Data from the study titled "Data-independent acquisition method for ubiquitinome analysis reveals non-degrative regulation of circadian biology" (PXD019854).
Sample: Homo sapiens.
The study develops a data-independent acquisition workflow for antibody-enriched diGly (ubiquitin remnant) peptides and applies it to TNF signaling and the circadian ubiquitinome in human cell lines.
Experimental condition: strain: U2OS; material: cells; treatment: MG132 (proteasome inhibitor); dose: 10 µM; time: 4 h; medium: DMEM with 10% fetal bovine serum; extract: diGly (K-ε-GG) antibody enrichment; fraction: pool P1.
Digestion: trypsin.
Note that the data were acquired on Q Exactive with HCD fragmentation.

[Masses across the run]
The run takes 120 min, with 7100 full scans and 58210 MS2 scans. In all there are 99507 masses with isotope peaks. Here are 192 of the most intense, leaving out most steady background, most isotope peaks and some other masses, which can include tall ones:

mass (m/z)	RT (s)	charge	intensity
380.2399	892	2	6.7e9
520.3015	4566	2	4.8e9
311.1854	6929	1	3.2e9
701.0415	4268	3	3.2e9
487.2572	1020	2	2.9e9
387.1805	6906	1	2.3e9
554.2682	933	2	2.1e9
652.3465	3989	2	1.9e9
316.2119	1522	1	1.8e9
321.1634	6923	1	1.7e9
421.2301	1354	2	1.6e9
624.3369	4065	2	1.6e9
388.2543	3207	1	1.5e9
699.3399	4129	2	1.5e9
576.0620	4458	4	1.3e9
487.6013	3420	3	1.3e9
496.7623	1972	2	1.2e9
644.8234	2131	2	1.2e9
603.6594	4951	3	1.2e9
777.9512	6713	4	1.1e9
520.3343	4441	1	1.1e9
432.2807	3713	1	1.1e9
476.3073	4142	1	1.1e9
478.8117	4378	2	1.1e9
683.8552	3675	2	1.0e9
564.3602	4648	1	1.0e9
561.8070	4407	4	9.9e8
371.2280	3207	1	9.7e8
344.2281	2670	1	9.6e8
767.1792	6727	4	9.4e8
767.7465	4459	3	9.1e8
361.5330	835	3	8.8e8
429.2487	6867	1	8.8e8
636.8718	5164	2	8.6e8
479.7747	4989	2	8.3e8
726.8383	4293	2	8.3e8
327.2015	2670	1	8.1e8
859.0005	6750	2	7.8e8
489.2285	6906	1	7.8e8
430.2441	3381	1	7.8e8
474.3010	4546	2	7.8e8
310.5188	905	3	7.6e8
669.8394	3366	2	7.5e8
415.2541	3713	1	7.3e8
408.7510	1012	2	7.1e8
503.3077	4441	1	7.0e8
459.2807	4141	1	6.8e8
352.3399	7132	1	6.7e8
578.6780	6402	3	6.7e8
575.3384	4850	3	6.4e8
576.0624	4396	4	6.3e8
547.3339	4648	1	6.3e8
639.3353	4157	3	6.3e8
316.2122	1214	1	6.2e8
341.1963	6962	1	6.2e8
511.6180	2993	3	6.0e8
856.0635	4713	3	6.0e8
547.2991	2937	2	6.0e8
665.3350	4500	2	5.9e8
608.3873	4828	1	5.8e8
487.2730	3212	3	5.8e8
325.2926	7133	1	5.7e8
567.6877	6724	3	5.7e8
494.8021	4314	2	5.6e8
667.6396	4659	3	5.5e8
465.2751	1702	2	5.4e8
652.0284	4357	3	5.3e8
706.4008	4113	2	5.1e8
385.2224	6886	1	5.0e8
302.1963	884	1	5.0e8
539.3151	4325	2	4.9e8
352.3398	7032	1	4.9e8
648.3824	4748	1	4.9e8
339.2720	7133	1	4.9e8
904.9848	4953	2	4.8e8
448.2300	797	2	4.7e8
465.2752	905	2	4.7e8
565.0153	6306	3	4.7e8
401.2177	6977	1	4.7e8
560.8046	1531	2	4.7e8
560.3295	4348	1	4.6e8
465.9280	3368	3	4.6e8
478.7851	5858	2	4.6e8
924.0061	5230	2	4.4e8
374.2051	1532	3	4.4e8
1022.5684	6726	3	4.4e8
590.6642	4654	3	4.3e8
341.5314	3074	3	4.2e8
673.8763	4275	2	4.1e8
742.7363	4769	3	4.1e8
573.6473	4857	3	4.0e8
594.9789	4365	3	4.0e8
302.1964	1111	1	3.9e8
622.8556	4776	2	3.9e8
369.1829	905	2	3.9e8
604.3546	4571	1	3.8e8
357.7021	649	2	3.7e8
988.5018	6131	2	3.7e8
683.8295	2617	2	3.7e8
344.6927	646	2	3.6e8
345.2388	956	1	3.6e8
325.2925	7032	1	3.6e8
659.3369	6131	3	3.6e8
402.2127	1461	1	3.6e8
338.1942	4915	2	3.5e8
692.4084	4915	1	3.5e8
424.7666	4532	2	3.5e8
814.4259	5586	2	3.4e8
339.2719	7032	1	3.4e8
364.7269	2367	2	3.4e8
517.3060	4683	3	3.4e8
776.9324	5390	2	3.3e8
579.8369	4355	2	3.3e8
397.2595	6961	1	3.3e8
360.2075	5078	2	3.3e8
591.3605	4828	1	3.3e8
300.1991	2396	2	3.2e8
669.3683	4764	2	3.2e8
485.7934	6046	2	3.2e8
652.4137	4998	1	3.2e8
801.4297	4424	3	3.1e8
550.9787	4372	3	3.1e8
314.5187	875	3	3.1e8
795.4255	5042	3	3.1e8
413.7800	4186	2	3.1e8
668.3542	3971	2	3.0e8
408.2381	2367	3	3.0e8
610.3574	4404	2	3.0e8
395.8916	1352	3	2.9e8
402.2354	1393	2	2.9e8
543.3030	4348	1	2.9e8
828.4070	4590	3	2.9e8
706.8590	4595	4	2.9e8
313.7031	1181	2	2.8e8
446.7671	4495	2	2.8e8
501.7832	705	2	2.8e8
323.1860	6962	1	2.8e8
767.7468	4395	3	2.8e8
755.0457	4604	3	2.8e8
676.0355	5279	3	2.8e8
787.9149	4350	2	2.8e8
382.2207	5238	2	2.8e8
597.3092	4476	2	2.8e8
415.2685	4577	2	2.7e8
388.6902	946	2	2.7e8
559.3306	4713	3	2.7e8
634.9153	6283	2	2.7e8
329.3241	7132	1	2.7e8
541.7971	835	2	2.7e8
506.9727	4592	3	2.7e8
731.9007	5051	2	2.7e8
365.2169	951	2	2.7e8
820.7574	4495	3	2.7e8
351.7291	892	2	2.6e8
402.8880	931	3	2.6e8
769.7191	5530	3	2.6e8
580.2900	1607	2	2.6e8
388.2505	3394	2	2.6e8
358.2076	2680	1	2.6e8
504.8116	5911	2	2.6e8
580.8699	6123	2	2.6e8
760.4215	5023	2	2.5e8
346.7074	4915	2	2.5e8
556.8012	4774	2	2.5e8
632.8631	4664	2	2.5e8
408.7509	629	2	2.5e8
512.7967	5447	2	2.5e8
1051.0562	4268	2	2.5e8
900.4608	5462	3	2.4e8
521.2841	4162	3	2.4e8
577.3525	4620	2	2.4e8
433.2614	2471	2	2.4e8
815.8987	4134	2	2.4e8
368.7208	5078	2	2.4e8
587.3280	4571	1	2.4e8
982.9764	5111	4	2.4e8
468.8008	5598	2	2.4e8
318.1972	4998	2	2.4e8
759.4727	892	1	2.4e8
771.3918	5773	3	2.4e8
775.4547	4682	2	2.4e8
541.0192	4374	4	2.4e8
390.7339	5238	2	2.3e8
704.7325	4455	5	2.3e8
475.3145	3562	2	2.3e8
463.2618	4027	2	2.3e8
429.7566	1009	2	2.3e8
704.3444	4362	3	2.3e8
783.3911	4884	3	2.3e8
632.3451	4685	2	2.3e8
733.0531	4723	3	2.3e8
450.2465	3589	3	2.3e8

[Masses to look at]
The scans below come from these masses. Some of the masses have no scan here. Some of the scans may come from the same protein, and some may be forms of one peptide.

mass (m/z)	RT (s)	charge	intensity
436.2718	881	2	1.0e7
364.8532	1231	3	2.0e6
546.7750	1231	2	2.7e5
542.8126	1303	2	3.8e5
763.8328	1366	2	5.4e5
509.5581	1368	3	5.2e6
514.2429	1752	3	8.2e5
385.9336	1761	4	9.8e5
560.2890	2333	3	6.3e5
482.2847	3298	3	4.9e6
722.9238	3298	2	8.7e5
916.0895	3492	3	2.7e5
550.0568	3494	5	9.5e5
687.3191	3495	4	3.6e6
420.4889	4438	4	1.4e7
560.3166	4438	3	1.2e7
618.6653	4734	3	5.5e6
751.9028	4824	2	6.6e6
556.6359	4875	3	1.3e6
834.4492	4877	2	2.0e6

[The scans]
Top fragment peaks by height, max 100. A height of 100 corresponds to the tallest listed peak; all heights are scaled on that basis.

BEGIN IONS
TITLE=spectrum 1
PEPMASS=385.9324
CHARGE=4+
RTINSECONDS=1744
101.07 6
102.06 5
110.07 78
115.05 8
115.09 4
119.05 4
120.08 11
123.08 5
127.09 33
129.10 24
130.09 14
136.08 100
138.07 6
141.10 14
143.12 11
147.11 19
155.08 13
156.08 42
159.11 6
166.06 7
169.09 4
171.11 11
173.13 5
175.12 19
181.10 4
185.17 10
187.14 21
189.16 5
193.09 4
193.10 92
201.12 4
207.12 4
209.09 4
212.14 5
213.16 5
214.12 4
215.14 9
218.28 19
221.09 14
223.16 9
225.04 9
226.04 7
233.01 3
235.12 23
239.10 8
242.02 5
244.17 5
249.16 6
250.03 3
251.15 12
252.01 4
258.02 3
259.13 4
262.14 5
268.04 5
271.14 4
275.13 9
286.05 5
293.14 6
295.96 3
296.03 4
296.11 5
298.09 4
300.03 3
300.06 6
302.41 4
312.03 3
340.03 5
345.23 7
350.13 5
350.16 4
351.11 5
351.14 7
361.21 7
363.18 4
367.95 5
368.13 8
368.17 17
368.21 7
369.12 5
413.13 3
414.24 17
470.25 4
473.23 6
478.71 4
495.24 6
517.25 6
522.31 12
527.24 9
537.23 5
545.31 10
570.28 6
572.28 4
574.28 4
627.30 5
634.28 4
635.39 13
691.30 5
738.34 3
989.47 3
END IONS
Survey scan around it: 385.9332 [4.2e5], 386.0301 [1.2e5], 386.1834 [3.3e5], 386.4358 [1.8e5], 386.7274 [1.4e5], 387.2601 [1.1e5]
Annotated peaks: 156.08 is y_1 +H, 293.14 is y_2 +H, 537.23 is y_4 +PM[Oxidation], 634.28 is y_5 +P, 691.30 is y_6 +G, 478.71 is y_8++ +HQ, 527.24 is y_9++ +P, 495.24 is y_13+++, 221.09 is b_2 +GY, 138.07 is y_1-H2O, 275.13 is y_2-H2O, 473.23 is y_4-CH4SO, 570.28 is y_5-CH4SO, 627.30 is y_6-CH4SO, 989.47 is y_9-CH4SO, 193.10 is a_2, 363.18 is internal PHQ, 517.25 is internal PPHQG, 101.07 is Q immonium, 110.07 is H immonium, 136.08 is Y immonium
Best hit: GYLGPPHQGPPM[Oxidation]HH
Est. probability: 90%
From: Cleavage stimulation factor subunit 2 tau variant (CSTF2T, Q9H0L4) (or a close relative)

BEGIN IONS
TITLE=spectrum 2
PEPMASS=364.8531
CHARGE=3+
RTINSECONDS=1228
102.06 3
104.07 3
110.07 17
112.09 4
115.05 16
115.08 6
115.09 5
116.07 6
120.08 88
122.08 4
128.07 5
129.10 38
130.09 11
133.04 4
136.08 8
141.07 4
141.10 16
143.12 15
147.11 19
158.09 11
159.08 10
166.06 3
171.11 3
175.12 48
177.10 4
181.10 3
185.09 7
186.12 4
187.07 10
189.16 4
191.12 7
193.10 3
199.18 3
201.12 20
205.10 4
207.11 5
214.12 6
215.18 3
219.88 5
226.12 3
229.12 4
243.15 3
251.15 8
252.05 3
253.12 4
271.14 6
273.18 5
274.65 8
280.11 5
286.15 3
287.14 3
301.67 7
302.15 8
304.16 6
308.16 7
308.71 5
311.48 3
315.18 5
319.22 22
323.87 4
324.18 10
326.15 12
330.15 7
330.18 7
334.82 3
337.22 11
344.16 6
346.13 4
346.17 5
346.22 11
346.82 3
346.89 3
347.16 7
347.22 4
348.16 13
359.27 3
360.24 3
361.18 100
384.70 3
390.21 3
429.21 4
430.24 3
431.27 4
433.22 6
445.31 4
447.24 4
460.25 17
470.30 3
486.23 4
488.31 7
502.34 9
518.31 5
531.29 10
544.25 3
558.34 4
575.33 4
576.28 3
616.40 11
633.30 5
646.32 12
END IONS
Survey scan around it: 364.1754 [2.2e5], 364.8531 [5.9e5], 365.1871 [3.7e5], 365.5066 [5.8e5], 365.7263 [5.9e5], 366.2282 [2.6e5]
Annotated peaks: 175.12 is y_1 +R, 304.16 is y_2 +E, 361.18 is y_3 +G, 181.10 is y_3++, 460.25 is y_4 +V, 531.29 is y_5 +A, 646.32 is y_6 +D, 205.10 is b_2 +FG, 447.24 is b_3 +K[GG], 633.30 is b_5 +DA, 158.09 is y_1-NH3, 286.15 is y_2-H2O, 287.14 is y_2-NH3, 344.16 is y_3-NH3, 544.25 is b_4-H2O, 177.10 is a_2, 429.21 is internal K[GG]DA, 486.23 is internal GK[GG]DA, 102.06 is E immonium, 112.09 is R-NH3 immonium, 120.08 is F immonium
Best hit: FGK[GG]DAVGER
Est. probability: 99%
From: Histone-lysine N-methyltransferase ASH1L (ASH1L, Q9NR48)

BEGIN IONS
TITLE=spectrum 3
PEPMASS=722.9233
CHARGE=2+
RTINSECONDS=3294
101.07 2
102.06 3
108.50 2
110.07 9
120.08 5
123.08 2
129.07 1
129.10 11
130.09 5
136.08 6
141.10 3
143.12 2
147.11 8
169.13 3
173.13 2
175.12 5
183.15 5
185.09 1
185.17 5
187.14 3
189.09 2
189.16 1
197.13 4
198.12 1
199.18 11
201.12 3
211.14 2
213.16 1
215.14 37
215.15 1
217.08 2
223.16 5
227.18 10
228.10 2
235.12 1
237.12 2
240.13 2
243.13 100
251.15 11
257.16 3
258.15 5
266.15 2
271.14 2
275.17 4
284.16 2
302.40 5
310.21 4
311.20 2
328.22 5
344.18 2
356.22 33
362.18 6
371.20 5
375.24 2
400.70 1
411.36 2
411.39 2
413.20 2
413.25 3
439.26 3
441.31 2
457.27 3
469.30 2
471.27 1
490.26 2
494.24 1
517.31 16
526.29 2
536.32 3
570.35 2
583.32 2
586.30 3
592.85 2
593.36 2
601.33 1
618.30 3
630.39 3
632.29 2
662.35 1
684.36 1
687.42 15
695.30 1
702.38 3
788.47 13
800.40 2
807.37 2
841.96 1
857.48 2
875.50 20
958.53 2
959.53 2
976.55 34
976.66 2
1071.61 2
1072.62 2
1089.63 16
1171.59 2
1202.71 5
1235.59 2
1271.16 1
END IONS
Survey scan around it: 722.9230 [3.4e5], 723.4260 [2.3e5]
Annotated peaks: 147.11 is y_1 +K, 275.17 is y_2 +Q, 517.31 is y_3 +K[GG], 630.39 is y_4 +I, 687.42 is y_5 +G, 788.47 is y_6 +T, 875.50 is y_7 +S, 976.55 is y_8 +T, 1089.63 is y_9 +L, 1202.71 is y_10 +I, 243.13 is b_2 +LE, 356.22 is b_3 +I, 469.30 is b_4 +L, 570.35 is b_5 +T, 129.10 is y_1-H2O, 130.09 is y_1-NH3, 257.16 is y_2-H2O, 258.15 is y_2-NH3, 857.48 is y_7-H2O, 958.53 is y_8-H2O, 1071.61 is y_9-H2O, 536.32 is y_9-H2O++, 592.85 is y_10-H2O++, 215.14 is a_2, 328.22 is a_3, 441.31 is a_4, 189.09 is internal TS, 199.18 is internal IL-CO, 227.18 is internal IL, 371.20 is internal K[GG]Q, 413.25 is internal GIK[GG], 457.27 is internal EILT, 101.07 is Q immonium, 102.06 is E immonium, 593.36 is y_10-H2O++ isotope, 959.53 is y_8-H2O isotope, 1072.62 is y_9-H2O isotope
Best hit: LEILTSTGIK[GG]QK
Est. probability: 99%
From: Ciliogenesis and planar polarity effector 1 (CPLANE1, Q9H799)

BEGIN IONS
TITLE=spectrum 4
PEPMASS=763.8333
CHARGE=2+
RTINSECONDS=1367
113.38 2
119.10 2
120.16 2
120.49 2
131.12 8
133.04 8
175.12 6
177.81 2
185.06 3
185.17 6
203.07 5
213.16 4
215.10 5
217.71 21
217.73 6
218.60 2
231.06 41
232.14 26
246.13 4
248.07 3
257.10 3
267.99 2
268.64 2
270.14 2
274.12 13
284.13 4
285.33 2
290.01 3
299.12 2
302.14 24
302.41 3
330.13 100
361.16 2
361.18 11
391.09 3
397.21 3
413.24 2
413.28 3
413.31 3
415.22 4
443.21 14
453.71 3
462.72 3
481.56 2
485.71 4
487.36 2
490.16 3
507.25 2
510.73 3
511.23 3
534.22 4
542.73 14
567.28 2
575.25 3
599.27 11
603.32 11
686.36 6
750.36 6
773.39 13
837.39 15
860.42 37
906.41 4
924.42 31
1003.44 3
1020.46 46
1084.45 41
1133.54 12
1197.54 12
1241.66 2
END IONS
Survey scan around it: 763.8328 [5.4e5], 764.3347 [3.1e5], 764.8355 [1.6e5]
Annotated peaks: 175.12 is y_1 +R, 232.14 is y_2 +G, 361.18 is y_3 +E, 603.32 is y_4 +K[GG], 750.36 is y_5 +M[Oxidation], 837.39 is y_6 +S, 924.42 is y_7 +S, 462.72 is y_7++, 1084.45 is y_8 +C[Carbamidomethyl], 542.73 is y_8++, 1197.54 is y_9 +L, 599.27 is y_9++, 231.06 is b_2 +DD, 330.13 is b_3 +V, 443.21 is b_4 +L, 686.36 is y_5-CH4SO, 773.39 is y_6-CH4SO, 860.42 is y_7-CH4SO, 906.41 is y_7-H2O, 453.71 is y_7-H2O++, 1020.46 is y_8-CH4SO, 510.73 is y_8-CH4SO++, 534.22 is y_8-NH3++, 1133.54 is y_9-CH4SO, 567.28 is y_9-CH4SO++, 203.07 is a_2, 302.14 is a_3, 415.22 is a_4, 185.17 is internal VL-CO, 213.16 is internal VL, 215.10 is internal DV, 246.13 is internal LC[Carbamidomethyl]-CO, 248.07 is internal C[Carbamidomethyl]S, 274.12 is internal LC[Carbamidomethyl], 361.16 is internal LC[Carbamidomethyl]S, 133.04 is C(cam) immonium, 511.23 is y_8-CH4SO++ isotope
Best hit: DDVLC[Carbamidomethyl]SSM[Oxidation]K[GG]EGR
Est. probability: 99%
From: Ciliogenesis and planar polarity effector 1 (CPLANE1, Q9H799)

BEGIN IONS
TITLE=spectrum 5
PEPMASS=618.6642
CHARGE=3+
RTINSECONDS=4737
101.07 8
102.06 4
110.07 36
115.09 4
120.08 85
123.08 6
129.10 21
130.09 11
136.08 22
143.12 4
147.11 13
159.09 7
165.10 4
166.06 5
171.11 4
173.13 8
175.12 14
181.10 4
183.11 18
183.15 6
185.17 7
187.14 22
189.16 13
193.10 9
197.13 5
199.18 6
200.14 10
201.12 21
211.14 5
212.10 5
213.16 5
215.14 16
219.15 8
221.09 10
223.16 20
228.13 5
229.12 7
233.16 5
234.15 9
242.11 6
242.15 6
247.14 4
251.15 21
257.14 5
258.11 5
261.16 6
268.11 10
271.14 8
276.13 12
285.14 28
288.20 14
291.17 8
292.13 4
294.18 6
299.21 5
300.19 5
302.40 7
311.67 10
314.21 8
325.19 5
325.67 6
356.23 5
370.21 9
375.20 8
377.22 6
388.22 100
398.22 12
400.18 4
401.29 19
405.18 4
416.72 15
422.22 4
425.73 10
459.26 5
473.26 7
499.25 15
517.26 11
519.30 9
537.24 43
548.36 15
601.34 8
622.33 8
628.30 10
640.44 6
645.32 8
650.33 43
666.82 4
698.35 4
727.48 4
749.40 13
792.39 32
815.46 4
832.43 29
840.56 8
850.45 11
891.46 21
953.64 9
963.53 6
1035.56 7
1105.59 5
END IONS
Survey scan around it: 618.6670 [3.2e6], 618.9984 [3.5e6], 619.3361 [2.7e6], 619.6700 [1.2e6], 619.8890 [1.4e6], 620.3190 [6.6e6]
Annotated peaks: 147.11 is y_1 +K, 234.15 is y_2 +S, 291.17 is y_3 +G, 388.22 is y_4 +P, 517.26 is y_5 +E, 645.32 is y_6 +Q, 792.39 is y_7 +F, 891.46 is y_8 +V, 1105.59 is y_10 +TI, 251.15 is b_2 +HI, 422.22 is b_4 +GN, 537.24 is b_5 +D, 650.33 is b_6 +I, 325.67 is b_6++, 749.40 is b_7 +V, 375.20 is b_7++, 850.45 is b_8 +T, 425.73 is b_8++, 963.53 is b_9 +I, 129.10 is y_1-H2O, 130.09 is y_1-NH3, 370.21 is y_4-H2O, 499.25 is y_5-H2O, 628.30 is y_6-NH3, 832.43 is b_8-H2O, 416.72 is b_8-H2O++, 473.26 is b_9-H2O++, 223.16 is a_2, 622.33 is a_6, 143.12 is internal IG-CO, 171.11 is internal IG, 173.13 is internal VT-CO, 183.11 is internal VT-H2O, 185.17 is internal IV-CO, 187.14 is internal TI-CO, 197.13 is internal TI-H2O, 201.12 is internal VT, 213.16 is internal IV, 215.14 is internal TI, 219.15 is internal VF-CO, 229.12 is internal DI, 242.11 is internal PGS, 247.14 is internal VF, 258.11 is internal QE, 276.13 is internal FQ, 314.21 is internal IVT, 400.18 is internal IGND, 405.18 is internal FQE, 101.07 is Q immonium, 102.06 is E immonium, 110.07 is H immonium, 120.08 is F immonium
Best hit: HIGNDIVTIVFQEPGSK
Est. probability: 99%
From: Signal-induced proliferation-associated protein 1 (SIPA1, Q96FS4)

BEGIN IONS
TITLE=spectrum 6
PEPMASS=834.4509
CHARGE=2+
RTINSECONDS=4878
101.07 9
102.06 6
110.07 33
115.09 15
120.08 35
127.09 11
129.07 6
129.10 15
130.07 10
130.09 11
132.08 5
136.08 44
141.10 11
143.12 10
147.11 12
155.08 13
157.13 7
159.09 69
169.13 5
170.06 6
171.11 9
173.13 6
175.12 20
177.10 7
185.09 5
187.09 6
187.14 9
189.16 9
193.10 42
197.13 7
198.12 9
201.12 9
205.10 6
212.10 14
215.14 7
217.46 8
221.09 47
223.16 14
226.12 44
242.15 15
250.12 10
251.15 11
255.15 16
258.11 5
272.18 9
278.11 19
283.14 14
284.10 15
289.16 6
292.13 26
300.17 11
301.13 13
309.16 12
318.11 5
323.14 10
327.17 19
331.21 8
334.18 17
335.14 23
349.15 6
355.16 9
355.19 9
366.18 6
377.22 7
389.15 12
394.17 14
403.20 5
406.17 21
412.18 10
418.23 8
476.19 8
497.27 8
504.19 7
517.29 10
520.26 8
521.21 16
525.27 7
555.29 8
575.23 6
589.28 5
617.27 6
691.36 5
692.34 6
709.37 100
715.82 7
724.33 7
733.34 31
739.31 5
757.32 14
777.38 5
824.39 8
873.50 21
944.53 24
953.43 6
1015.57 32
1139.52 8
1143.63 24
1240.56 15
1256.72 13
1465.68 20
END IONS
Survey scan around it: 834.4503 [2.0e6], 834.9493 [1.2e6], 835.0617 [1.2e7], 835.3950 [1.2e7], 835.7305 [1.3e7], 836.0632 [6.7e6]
Annotated peaks: 175.12 is y_1 +R, 331.21 is y_3 +GV, 517.29 is y_4 +W, 873.50 is y_8, 944.53 is y_9 +A, 1015.57 is y_10 +A, 1143.63 is y_11 +Q, 1256.72 is y_12 +L, 155.08 is b_2 +GP, 212.10 is b_3 +G, 283.14 is b_4 +A, 412.18 is b_5 +E, 525.27 is b_6 +L, 394.17 is b_5-H2O, 127.09 is a_2, 255.15 is a_4, 497.27 is a_6, 226.12 is internal PGA, 258.11 is internal GAE, 355.16 is internal PGAE, 101.07 is Q immonium, 102.06 is E immonium, 159.09 is W immonium
Best hit: GPGAELQAAGSLVWGVR
Est. probability: 99%
From: Signal-induced proliferation-associated protein 1 (SIPA1, Q96FS4)

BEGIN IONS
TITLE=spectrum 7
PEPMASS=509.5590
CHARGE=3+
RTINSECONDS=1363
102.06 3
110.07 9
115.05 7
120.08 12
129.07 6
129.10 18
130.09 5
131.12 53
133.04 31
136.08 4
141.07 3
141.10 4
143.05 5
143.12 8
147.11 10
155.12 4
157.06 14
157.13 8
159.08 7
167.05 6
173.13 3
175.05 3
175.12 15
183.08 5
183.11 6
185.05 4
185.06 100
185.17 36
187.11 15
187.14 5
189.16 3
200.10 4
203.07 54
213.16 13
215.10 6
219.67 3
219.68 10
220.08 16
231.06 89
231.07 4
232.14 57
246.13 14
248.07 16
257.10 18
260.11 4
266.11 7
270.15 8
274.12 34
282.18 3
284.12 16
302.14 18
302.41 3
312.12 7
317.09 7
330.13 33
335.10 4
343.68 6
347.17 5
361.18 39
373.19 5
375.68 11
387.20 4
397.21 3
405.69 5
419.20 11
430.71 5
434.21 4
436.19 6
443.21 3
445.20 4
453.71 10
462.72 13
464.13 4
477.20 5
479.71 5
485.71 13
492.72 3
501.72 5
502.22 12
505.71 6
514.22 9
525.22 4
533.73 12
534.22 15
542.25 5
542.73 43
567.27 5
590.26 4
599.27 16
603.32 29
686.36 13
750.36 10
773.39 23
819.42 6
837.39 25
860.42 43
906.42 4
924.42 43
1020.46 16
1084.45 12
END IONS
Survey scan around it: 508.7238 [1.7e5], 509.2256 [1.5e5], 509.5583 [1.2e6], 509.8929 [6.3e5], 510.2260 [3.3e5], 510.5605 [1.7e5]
Same neutral mass as scan 4, at another charge and at about the same time. Shared peaks include that scan's y_4, y_5, y_6, y_7, y_7++, y_8, y_8++ and y_9++.
Annotated peaks: 175.12 is y_1 +R, 232.14 is y_2 +G, 361.18 is y_3 +E, 603.32 is y_4 +K[GG], 750.36 is y_5 +M[Oxidation], 375.68 is y_5++, 837.39 is y_6 +S, 419.20 is y_6++, 924.42 is y_7 +S, 462.72 is y_7++, 1084.45 is y_8 +C[Carbamidomethyl], 542.73 is y_8++, 599.27 is y_9++ +L, 231.06 is b_2 +DD, 330.13 is b_3 +V, 443.21 is b_4 +L, 686.36 is y_5-CH4SO, 343.68 is y_5-CH4SO++, 773.39 is y_6-CH4SO, 387.20 is y_6-CH4SO++, 860.42 is y_7-CH4SO, 906.42 is y_7-H2O, 430.71 is y_7-CH4SO++, 453.71 is y_7-H2O++, 1020.46 is y_8-CH4SO, 533.73 is y_8-H2O++, 534.22 is y_8-NH3++, 567.27 is y_9-CH4SO++, 590.26 is y_9-H2O++, 312.12 is b_3-H2O, 203.07 is a_2, 302.14 is a_3, 185.17 is internal VL-CO, 187.11 is internal DV-CO, 213.16 is internal VL, 215.10 is internal DV, 220.08 is internal C[Carbamidomethyl]S-CO, 246.13 is internal LC[Carbamidomethyl]-CO, 248.07 is internal C[Carbamidomethyl]S, 274.12 is internal LC[Carbamidomethyl], 317.09 is internal C[Carbamidomethyl]SS-H2O, 335.10 is internal C[Carbamidomethyl]SS, 373.19 is internal VLC[Carbamidomethyl], 102.06 is E immonium, 133.04 is C(cam) immonium
Best hit: DDVLC[Carbamidomethyl]SSM[Oxidation]K[GG]EGR
Est. probability: 99%
From: Ciliogenesis and planar polarity effector 1 (CPLANE1, Q9H799)

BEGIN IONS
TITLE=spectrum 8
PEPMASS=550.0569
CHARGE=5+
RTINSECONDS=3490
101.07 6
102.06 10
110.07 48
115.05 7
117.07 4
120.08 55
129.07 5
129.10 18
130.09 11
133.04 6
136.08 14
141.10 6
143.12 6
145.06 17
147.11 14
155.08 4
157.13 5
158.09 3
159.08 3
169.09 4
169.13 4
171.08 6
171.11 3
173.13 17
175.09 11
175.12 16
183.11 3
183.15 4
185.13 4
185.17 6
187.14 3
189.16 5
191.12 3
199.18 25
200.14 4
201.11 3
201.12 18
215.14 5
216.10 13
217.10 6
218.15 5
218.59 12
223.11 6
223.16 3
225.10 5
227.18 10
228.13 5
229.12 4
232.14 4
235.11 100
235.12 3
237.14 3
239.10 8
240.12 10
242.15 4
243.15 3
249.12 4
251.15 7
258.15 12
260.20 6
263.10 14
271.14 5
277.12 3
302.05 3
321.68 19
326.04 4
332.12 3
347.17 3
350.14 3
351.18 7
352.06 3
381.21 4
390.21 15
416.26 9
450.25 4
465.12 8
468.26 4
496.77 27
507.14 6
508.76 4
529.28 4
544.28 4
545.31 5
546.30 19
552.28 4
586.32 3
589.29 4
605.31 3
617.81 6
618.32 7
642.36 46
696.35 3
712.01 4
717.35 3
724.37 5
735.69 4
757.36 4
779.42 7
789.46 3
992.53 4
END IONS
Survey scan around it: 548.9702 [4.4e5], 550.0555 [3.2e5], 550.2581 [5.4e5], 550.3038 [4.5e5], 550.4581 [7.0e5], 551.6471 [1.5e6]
Annotated peaks: 175.12 is y_1 +R, 416.26 is y_4 +AAV, 545.31 is y_5 +E, 642.36 is y_6 +P, 321.68 is y_6++, 779.42 is y_7 +H, 390.21 is y_7++, 468.26 is y_9++ +GV, 992.53 is y_10 +G, 496.77 is y_10++, 546.30 is y_11++ +V, 263.10 is b_2 +DF, 350.14 is b_3 +S, 158.09 is y_1-NH3, 381.21 is y_7-H2O++, 332.12 is b_3-H2O, 235.11 is a_2, 101.07 is internal GA-CO, 115.05 is internal GG, 117.07 is internal SG-CO, 129.07 is internal GA, 143.12 is internal AV-CO, 145.06 is internal SG, 171.11 is internal AV, 216.10 is internal SGA, 225.10 is internal SH, 235.12 is internal HP, 237.14 is internal VH, 242.15 is internal AAV, 249.12 is internal FE-CO, 277.12 is internal FE, 351.18 is internal GGVH, 102.06 is E immonium, 110.07 is H immonium, 120.08 is F immonium, 133.04 is C(cam) immonium
Best hit: DFSGAAK[GG]SHFEC[Carbamidomethyl]GM[Oxidation]VGGVHPEAAVR
Est. probability: 90%
From: Ciliogenesis and planar polarity effector 1 (CPLANE1, Q9H799)

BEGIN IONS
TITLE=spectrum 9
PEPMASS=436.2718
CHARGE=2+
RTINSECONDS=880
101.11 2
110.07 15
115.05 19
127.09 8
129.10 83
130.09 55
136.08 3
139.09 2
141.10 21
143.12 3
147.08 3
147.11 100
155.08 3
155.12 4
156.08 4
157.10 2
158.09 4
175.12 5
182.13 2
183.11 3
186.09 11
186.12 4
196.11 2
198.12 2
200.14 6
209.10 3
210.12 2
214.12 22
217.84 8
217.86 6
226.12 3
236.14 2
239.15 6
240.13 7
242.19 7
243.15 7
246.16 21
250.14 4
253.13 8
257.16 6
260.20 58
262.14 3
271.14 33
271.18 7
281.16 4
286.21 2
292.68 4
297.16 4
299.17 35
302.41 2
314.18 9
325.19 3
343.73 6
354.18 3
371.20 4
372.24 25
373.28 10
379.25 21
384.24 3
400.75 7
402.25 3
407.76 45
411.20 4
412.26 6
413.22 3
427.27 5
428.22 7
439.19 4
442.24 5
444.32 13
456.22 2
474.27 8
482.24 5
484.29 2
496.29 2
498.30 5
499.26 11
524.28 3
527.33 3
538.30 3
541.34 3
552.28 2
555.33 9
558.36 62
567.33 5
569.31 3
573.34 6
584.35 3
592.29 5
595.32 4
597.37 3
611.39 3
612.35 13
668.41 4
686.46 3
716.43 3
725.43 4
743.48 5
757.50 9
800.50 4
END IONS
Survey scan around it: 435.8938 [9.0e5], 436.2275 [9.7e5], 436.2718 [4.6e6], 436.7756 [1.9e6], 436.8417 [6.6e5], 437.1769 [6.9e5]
Annotated peaks: 147.11 is y_1 +K, 260.20 is y_2 +I, 373.28 is y_3 +I, 444.32 is y_4 +A, 558.36 is y_5 +N, 800.50 is y_6 +K[GG], 400.75 is y_6++, 314.18 is b_2 +AK[GG], 428.22 is b_3 +N, 499.26 is b_4 +A, 250.14 is b_4++, 612.35 is b_5 +I, 725.43 is b_6 +I, 129.10 is y_1-H2O, 130.09 is y_1-NH3, 242.19 is y_2-H2O, 541.34 is y_5-NH3, 297.16 is b_2-NH3, 411.20 is b_3-NH3, 482.24 is b_4-NH3, 595.32 is b_5-NH3, 584.35 is a_5, 427.27 is prec-H2O++, 299.17 is internal NAI, 412.26 is internal NAII, 101.11 is K immonium
Best hit: AK[GG]NAIIK
Est. probability: 99%
From: Ciliogenesis and planar polarity effector 1 (CPLANE1, Q9H799)

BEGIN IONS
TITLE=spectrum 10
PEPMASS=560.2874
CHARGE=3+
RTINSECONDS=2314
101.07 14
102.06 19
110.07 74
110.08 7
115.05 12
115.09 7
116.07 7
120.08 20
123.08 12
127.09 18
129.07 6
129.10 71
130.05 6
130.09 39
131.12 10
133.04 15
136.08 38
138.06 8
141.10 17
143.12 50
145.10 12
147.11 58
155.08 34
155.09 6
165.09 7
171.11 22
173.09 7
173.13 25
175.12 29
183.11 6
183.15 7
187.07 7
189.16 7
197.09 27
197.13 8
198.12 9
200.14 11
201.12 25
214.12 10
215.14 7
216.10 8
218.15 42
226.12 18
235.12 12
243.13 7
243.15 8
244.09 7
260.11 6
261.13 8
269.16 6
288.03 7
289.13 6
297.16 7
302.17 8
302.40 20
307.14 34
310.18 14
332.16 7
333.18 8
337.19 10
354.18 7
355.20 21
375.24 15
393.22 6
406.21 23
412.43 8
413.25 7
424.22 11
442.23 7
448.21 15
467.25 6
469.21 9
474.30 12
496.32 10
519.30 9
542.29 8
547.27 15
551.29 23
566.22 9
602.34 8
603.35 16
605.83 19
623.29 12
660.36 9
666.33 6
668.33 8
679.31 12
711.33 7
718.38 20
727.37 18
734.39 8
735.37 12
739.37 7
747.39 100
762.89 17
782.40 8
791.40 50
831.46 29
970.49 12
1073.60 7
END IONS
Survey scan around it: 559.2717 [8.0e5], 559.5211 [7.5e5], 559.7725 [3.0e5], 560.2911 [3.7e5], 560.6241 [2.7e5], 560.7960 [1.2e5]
Annotated peaks: 175.12 is y_1 +R, 375.24 is y_3 +SI, 474.30 is y_4 +V, 603.35 is y_5 +E, 718.38 is y_6 +D, 831.46 is y_7 +L, 1073.60 is y_8 +K[GG], 605.83 is y_9++ +H, 727.37 is y_12++ +AGD, 762.89 is y_13++ +A, 791.40 is y_14++ +G, 155.08 is b_2 +PG, 226.12 is b_3 +A, 297.16 is b_4 +A, 354.18 is b_5 +G, 469.21 is b_6 +D, 782.40 is y_14-H2O++, 127.09 is a_2, 198.12 is a_3, 269.16 is a_4, 244.09 is internal AGD, 102.06 is E immonium, 110.07 is H immonium
Best hit: PGAAGDHK[GG]LDEVSIR
Est. probability: 99%
From: Ciliogenesis and planar polarity effector 1 (CPLANE1, Q9H799)

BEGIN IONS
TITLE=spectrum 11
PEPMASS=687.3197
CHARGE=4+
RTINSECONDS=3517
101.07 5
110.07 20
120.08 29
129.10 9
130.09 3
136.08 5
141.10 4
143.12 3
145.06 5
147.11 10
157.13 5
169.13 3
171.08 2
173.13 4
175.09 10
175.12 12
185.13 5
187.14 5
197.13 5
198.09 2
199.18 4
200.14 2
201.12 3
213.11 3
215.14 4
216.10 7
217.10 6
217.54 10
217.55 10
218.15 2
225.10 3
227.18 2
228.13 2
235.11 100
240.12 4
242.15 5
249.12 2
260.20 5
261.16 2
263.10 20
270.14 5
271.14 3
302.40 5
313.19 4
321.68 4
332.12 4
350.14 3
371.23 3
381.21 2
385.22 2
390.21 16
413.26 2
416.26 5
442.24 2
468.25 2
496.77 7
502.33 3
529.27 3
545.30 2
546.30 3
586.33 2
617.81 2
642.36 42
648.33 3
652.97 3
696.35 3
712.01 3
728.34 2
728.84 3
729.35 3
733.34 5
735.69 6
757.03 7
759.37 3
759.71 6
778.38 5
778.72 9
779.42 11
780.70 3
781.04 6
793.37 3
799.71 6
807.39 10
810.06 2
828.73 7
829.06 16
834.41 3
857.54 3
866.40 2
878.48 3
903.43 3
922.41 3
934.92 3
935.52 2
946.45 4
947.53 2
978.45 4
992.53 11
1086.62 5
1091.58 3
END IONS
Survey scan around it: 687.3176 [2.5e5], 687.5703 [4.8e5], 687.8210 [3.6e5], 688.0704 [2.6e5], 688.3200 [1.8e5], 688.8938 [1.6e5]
Same neutral mass as scan 8, at another charge and at about the same time. Recurring here: scan 8's y_6, y_6++, y_7, y_7++, y_9++, y_10, y_10++ and y_11++.
Annotated peaks: 175.12 is y_1 +R, 416.26 is y_4 +AAV, 545.30 is y_5 +E, 642.36 is y_6 +P, 321.68 is y_6++, 779.42 is y_7 +H, 390.21 is y_7++, 878.48 is y_8 +V, 935.52 is y_9 +G, 468.25 is y_9++, 992.53 is y_10 +G, 496.77 is y_10++, 1091.58 is y_11 +V, 546.30 is y_11++, 648.33 is y_13++ +GM[Oxidation], 728.34 is y_14++ +C[Carbamidomethyl], 866.40 is y_16++ +FE, 934.92 is y_17++ +H, 978.45 is y_18++ +S, 733.34 is y_19+++ +K[GG], 757.03 is y_20+++ +A, 780.70 is y_21+++ +A, 799.71 is y_22+++ +G, 828.73 is y_23+++ +S, 263.10 is b_2 +DF, 350.14 is b_3 +S, 381.21 is y_7-H2O++, 696.35 is y_14-CH4SO++, 834.41 is y_16-CH4SO++, 946.45 is y_18-CH4SO++, 332.12 is b_3-H2O, 235.11 is a_2, 145.06 is internal SG, 198.09 is internal SGA-H2O, 216.10 is internal SGA, 225.10 is internal SH, 242.15 is internal AAV, 313.19 is internal VGGV, 385.22 is internal AAK[GG], 442.24 is internal GAAK[GG], 110.07 is H immonium, 120.08 is F immonium, 728.84 is y_14++ isotope, 729.35 is y_14++ 2nd isotope, 781.04 is y_21+++ isotope, 829.06 is y_23+++ isotope
Best hit: DFSGAAK[GG]SHFEC[Carbamidomethyl]GM[Oxidation]VGGVHPEAAVR
Est. probability: 99%
From: Ciliogenesis and planar polarity effector 1 (CPLANE1, Q9H799)

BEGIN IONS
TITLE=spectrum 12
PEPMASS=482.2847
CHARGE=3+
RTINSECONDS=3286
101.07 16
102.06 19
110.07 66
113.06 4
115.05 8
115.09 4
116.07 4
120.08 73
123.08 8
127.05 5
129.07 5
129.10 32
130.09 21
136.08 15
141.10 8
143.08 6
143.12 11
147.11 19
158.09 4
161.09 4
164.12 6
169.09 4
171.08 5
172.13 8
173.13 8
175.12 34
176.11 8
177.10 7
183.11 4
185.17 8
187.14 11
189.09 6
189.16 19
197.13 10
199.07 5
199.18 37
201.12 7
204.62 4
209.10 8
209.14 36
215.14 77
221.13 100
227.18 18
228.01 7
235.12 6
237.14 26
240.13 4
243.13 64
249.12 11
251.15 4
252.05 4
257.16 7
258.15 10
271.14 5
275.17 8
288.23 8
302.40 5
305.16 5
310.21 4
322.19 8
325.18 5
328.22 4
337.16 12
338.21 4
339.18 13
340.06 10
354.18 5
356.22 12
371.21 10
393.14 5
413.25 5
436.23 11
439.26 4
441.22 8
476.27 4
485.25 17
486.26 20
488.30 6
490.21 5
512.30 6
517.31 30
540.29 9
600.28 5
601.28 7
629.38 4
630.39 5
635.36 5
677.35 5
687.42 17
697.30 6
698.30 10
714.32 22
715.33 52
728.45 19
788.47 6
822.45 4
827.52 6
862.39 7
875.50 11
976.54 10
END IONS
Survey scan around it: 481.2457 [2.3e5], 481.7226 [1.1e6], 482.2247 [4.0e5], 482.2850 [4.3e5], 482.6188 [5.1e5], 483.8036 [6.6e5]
The same neutral mass as scan 3, in a different charge state and at about the same time. Recurring here: scan 3's y_1, y_2, y_3, y_4, y_5, y_6, y_7 and y_8.
Annotated peaks: 147.11 is y_1 +K, 275.17 is y_2 +Q, 517.31 is y_3 +K[GG], 630.39 is y_4 +I, 687.42 is y_5 +G, 788.47 is y_6 +T, 875.50 is y_7 +S, 976.54 is y_8 +T, 243.13 is b_2 +LE, 356.22 is b_3 +I, 129.10 is y_1-H2O, 130.09 is y_1-NH3, 257.16 is y_2-H2O, 258.15 is y_2-NH3, 338.21 is b_3-H2O, 215.14 is a_2, 328.22 is a_3, 413.25 is internal GIK[GG], 101.07 is Q immonium, 102.06 is E immonium
Best hit: LEILTSTGIK[GG]QK
Est. probability: 99%
From: Ciliogenesis and planar polarity effector 1 (CPLANE1, Q9H799)

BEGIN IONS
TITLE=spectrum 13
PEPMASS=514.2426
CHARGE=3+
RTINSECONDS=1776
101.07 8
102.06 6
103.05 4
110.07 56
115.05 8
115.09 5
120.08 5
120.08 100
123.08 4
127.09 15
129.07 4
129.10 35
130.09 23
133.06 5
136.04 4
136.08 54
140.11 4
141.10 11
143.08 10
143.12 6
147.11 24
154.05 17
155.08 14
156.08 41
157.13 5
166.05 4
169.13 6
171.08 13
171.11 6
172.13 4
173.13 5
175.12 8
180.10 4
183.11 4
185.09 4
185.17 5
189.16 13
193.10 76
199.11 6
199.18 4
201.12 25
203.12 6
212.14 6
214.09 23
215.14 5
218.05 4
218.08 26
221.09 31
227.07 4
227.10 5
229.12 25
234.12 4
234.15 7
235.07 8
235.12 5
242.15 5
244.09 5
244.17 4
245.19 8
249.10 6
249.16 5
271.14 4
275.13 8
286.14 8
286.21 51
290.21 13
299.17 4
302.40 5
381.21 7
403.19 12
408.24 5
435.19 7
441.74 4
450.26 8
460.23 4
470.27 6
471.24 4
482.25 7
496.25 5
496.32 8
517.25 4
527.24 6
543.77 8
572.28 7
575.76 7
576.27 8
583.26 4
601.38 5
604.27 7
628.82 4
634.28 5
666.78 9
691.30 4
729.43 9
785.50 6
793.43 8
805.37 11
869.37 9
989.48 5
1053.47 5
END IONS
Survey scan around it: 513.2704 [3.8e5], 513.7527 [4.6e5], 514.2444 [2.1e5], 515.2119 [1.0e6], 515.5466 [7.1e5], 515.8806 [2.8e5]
Same neutral mass as scan 1, in a different charge state. The peaks in common include that scan's b_2, y_1, y_5, y_6 and y_9++.
Annotated peaks: 156.08 is y_1 +H, 634.28 is y_5, 691.30 is y_6 +G, 1053.47 is y_9 +PHQ, 527.24 is y_9++, 575.76 is y_10++ +P, 604.27 is y_11++ +G, 221.09 is b_2 +GY, 275.13 is y_2-H2O, 989.48 is y_9-CH4SO, 543.77 is y_10-CH4SO++, 572.28 is y_11-CH4SO++, 193.10 is a_2, 460.23 is internal PPHQ, 517.25 is internal PPHQG, 101.07 is Q immonium, 110.07 is H immonium, 136.08 is Y immonium, 576.27 is y_10++ isotope
Best hit: GYLGPPHQGPPM[Oxidation]HH
Est. probability: 75%
From: Cleavage stimulation factor subunit 2 tau variant (CSTF2T, Q9H0L4) (or a close relative), if the peptide is right

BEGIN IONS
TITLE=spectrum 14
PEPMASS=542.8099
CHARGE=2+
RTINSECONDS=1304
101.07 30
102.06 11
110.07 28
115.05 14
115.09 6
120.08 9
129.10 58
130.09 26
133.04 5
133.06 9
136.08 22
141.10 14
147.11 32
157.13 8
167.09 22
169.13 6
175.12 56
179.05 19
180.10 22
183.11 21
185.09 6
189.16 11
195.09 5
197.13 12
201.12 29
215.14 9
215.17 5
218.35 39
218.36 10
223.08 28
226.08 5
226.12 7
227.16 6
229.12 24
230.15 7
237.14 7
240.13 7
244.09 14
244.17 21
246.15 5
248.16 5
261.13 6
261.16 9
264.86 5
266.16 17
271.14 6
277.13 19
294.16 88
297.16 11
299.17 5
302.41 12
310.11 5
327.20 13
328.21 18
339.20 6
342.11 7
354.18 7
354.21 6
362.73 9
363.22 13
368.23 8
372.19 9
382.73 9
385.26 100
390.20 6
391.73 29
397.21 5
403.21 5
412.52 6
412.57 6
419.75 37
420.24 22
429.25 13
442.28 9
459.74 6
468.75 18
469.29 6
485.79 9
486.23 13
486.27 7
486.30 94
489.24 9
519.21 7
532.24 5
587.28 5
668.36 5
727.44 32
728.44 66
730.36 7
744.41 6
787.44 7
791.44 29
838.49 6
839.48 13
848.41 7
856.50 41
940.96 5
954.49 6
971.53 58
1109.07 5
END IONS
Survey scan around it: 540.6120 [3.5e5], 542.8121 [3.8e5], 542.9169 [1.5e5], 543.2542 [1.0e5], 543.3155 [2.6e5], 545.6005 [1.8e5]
Annotated peaks: 175.12 is y_1 +R, 385.26 is y_3 +PL, 486.30 is y_4 +T, 728.44 is y_5 +K[GG], 856.50 is y_6 +Q, 971.53 is y_7 +D, 486.27 is y_7++, 229.12 is b_2 +ID, 368.23 is y_3-NH3, 838.49 is y_6-H2O, 839.48 is y_6-NH3, 419.75 is y_6-H2O++, 420.24 is y_6-NH3++, 390.20 is b_6-H2O++, 201.12 is a_2, 486.23 is internal DQK[GG], 587.28 is internal DQK[GG]T, 101.07 is Q immonium
Best hit: IDQK[GG]TPLR
Est. probability: 99%
From: tRNA pseudouridine synthase Pus10 (PUS10, Q3MIT2)

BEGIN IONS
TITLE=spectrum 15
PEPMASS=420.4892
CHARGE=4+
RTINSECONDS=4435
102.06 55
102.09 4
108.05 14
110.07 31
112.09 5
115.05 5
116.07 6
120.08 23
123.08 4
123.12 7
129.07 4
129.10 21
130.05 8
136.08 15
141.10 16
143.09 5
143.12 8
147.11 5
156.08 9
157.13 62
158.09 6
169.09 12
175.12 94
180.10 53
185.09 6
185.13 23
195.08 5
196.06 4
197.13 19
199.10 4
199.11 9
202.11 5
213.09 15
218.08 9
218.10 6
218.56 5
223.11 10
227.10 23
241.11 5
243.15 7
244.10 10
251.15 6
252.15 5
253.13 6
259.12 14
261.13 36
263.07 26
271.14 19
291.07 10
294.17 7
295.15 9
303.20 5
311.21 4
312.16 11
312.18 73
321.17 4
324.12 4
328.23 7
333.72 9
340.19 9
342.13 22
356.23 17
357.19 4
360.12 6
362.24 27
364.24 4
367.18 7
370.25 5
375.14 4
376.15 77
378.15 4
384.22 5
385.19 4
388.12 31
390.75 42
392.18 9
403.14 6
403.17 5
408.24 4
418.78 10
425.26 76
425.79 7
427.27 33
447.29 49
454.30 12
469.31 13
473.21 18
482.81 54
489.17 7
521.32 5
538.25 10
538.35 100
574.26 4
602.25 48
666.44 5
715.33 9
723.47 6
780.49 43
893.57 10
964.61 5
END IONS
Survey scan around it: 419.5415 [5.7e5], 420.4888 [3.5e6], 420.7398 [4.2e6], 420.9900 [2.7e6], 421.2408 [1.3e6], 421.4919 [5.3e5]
Annotated peaks: 175.12 is y_1 +R, 312.18 is y_2 +H, 425.26 is y_3 +L, 538.35 is y_4 +I, 780.49 is y_5 +K[GG], 390.75 is y_5++, 893.57 is y_6 +L, 447.29 is y_6++, 964.61 is y_7 +A, 482.81 is y_7++, 261.13 is b_2 +IM[Oxidation], 376.15 is b_3 +D, 473.21 is b_4 +P, 602.25 is b_5 +E, 715.33 is b_6 +I, 158.09 is y_1-NH3, 294.17 is y_2-H2O, 295.15 is y_2-NH3, 408.24 is y_3-NH3, 521.32 is y_4-NH3, 197.13 is b_2-CH4SO, 312.16 is b_3-CH4SO, 538.25 is b_5-CH4SO, 574.26 is a_5, 157.13 is internal IA-CO, 185.09 is internal DP-CO, 185.13 is internal IA, 199.11 is internal PE-CO, 213.09 is internal DP, 227.10 is internal PE, 251.15 is internal LH, 263.07 is internal M[Oxidation]D, 324.12 is internal DPE-H2O, 328.23 is internal LK[GG]-CO, 340.19 is internal PEI, 342.13 is internal DPE, 356.23 is internal LK[GG], 360.12 is internal M[Oxidation]DP, 364.24 is internal ILH, 427.27 is internal ALK[GG], 469.31 is internal LK[GG]I, 489.17 is internal M[Oxidation]DPE, 102.06 is E immonium, 110.07 is H immonium, 112.09 is R-NH3 immonium
Best hit: IM[Oxidation]DPEIALK[GG]ILHR
Est. probability: 99%
From: Cleavage stimulation factor subunit 2 tau variant (CSTF2T, Q9H0L4)

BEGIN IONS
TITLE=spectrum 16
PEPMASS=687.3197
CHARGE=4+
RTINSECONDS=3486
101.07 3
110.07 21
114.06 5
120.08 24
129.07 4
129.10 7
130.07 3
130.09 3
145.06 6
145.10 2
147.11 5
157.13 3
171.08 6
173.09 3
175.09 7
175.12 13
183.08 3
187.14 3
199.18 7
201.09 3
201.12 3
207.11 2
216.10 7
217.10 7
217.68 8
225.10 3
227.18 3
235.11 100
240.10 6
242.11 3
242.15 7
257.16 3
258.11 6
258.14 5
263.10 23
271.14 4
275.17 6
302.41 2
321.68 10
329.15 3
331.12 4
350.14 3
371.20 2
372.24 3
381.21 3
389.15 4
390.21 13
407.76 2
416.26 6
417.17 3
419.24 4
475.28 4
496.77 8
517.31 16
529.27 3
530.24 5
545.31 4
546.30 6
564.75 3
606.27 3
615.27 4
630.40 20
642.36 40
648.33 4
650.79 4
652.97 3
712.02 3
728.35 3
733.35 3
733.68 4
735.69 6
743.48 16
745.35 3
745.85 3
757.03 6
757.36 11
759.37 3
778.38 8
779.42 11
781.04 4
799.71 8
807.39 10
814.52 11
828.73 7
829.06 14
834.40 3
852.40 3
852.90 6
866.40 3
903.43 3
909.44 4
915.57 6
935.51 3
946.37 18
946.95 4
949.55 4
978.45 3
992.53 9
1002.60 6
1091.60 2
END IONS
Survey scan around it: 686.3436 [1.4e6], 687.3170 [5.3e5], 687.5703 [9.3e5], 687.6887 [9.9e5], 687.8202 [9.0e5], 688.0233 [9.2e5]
Same precursor as scan 11. Shared peaks include that scan's y_13++, y_14++, y_16++, y_18++, y_19+++, y_20+++, y_22+++ and y_23+++.
Annotated peaks: 175.12 is y_1 +R, 416.26 is y_4 +AAV, 545.31 is y_5 +E, 642.36 is y_6 +P, 321.68 is y_6++, 779.42 is y_7 +H, 390.21 is y_7++, 935.51 is y_9 +GV, 992.53 is y_10 +G, 496.77 is y_10++, 1091.60 is y_11 +V, 546.30 is y_11++, 648.33 is y_13++ +GM[Oxidation], 728.35 is y_14++ +C[Carbamidomethyl], 866.40 is y_16++ +FE, 978.45 is y_18++ +SH, 733.35 is y_19+++ +K[GG], 757.03 is y_20+++ +A, 799.71 is y_22+++ +GA, 828.73 is y_23+++ +S, 263.10 is b_2 +DF, 350.14 is b_3 +S, 257.16 is y_2-NH3, 381.21 is y_7-H2O++, 834.40 is y_16-CH4SO++, 389.15 is b_4-H2O, 235.11 is a_2, 101.07 is internal GA-CO, 129.07 is internal GA, 145.06 is internal SG, 173.09 is internal EA-CO, 183.08 is internal EA-H2O, 201.09 is internal EA, 216.10 is internal SGA, 225.10 is internal SH, 242.15 is internal AAV, 110.07 is H immonium, 120.08 is F immonium, 733.68 is y_19+++ isotope, 757.36 is y_20+++ isotope, 829.06 is y_23+++ isotope
Best hit: DFSGAAK[GG]SHFEC[Carbamidomethyl]GM[Oxidation]VGGVHPEAAVR
Est. probability: 99%
From: Ciliogenesis and planar polarity effector 1 (CPLANE1, Q9H799)

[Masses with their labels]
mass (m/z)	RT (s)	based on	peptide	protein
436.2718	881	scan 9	AK[GG]NAIIK	CPLANE1
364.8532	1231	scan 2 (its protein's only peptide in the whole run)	FGK[GG]DAVGER	ASH1L (rests on one peptide)
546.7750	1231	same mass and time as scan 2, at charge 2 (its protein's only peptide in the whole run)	FGK[GG]DAVGER	ASH1L (rests on one peptide)
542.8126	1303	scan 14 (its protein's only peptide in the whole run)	IDQK[GG]TPLR	PUS10 (rests on one peptide)
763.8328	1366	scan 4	DDVLC[Carbamidomethyl]SSM[Oxidation]K[GG]EGR	CPLANE1
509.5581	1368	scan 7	DDVLC[Carbamidomethyl]SSM[Oxidation]K[GG]EGR	CPLANE1
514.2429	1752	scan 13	GYLGPPHQGPPM[Oxidation]HH (uncertain)	CSTF2T (or a close relative), if the peptide is right
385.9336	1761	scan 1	GYLGPPHQGPPM[Oxidation]HH	CSTF2T (or a close relative)
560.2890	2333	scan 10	PGAAGDHK[GG]LDEVSIR	CPLANE1
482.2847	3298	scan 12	LEILTSTGIK[GG]QK	CPLANE1
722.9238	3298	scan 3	LEILTSTGIK[GG]QK	CPLANE1
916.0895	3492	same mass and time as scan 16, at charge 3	DFSGAAK[GG]SHFEC[Carbamidomethyl]GM[Oxidation]VGGVHPEAAVR	CPLANE1
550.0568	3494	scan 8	DFSGAAK[GG]SHFEC[Carbamidomethyl]GM[Oxidation]VGGVHPEAAVR	CPLANE1
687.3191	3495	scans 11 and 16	DFSGAAK[GG]SHFEC[Carbamidomethyl]GM[Oxidation]VGGVHPEAAVR	CPLANE1
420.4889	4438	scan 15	IM[Oxidation]DPEIALK[GG]ILHR	CSTF2T
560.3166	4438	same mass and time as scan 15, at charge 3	IM[Oxidation]DPEIALK[GG]ILHR	CSTF2T
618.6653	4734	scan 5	HIGNDIVTIVFQEPGSK	SIPA1
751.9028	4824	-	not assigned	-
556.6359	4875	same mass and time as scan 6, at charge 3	GPGAELQAAGSLVWGVR	SIPA1
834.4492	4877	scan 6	GPGAELQAAGSLVWGVR	SIPA1

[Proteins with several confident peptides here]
- Scans 1 and 15: 2 peptides of Cleavage stimulation factor subunit 2 tau variant (CSTF2T, Q9H0L4). These scans cover residues 181-193 and 353-366 of its 616 residues. 1 of the peptides could also come from a close relative. Scan 13 may belong here too.
- Scans 3, 4, 7, 8, 9, 10, 11, 12 and 16: 5 peptides of Ciliogenesis and planar polarity effector 1 (CPLANE1, Q9H799). These scans cover residues 5-16, 532-543, 913-937, 1254-1268 and 1801-1807 of its 3197 residues.
- Scans 5 and 6: 2 peptides of Signal-induced proliferation-associated protein 1 (SIPA1, Q96FS4). These scans cover residues 427-443 and 570-586 of its 1042 residues.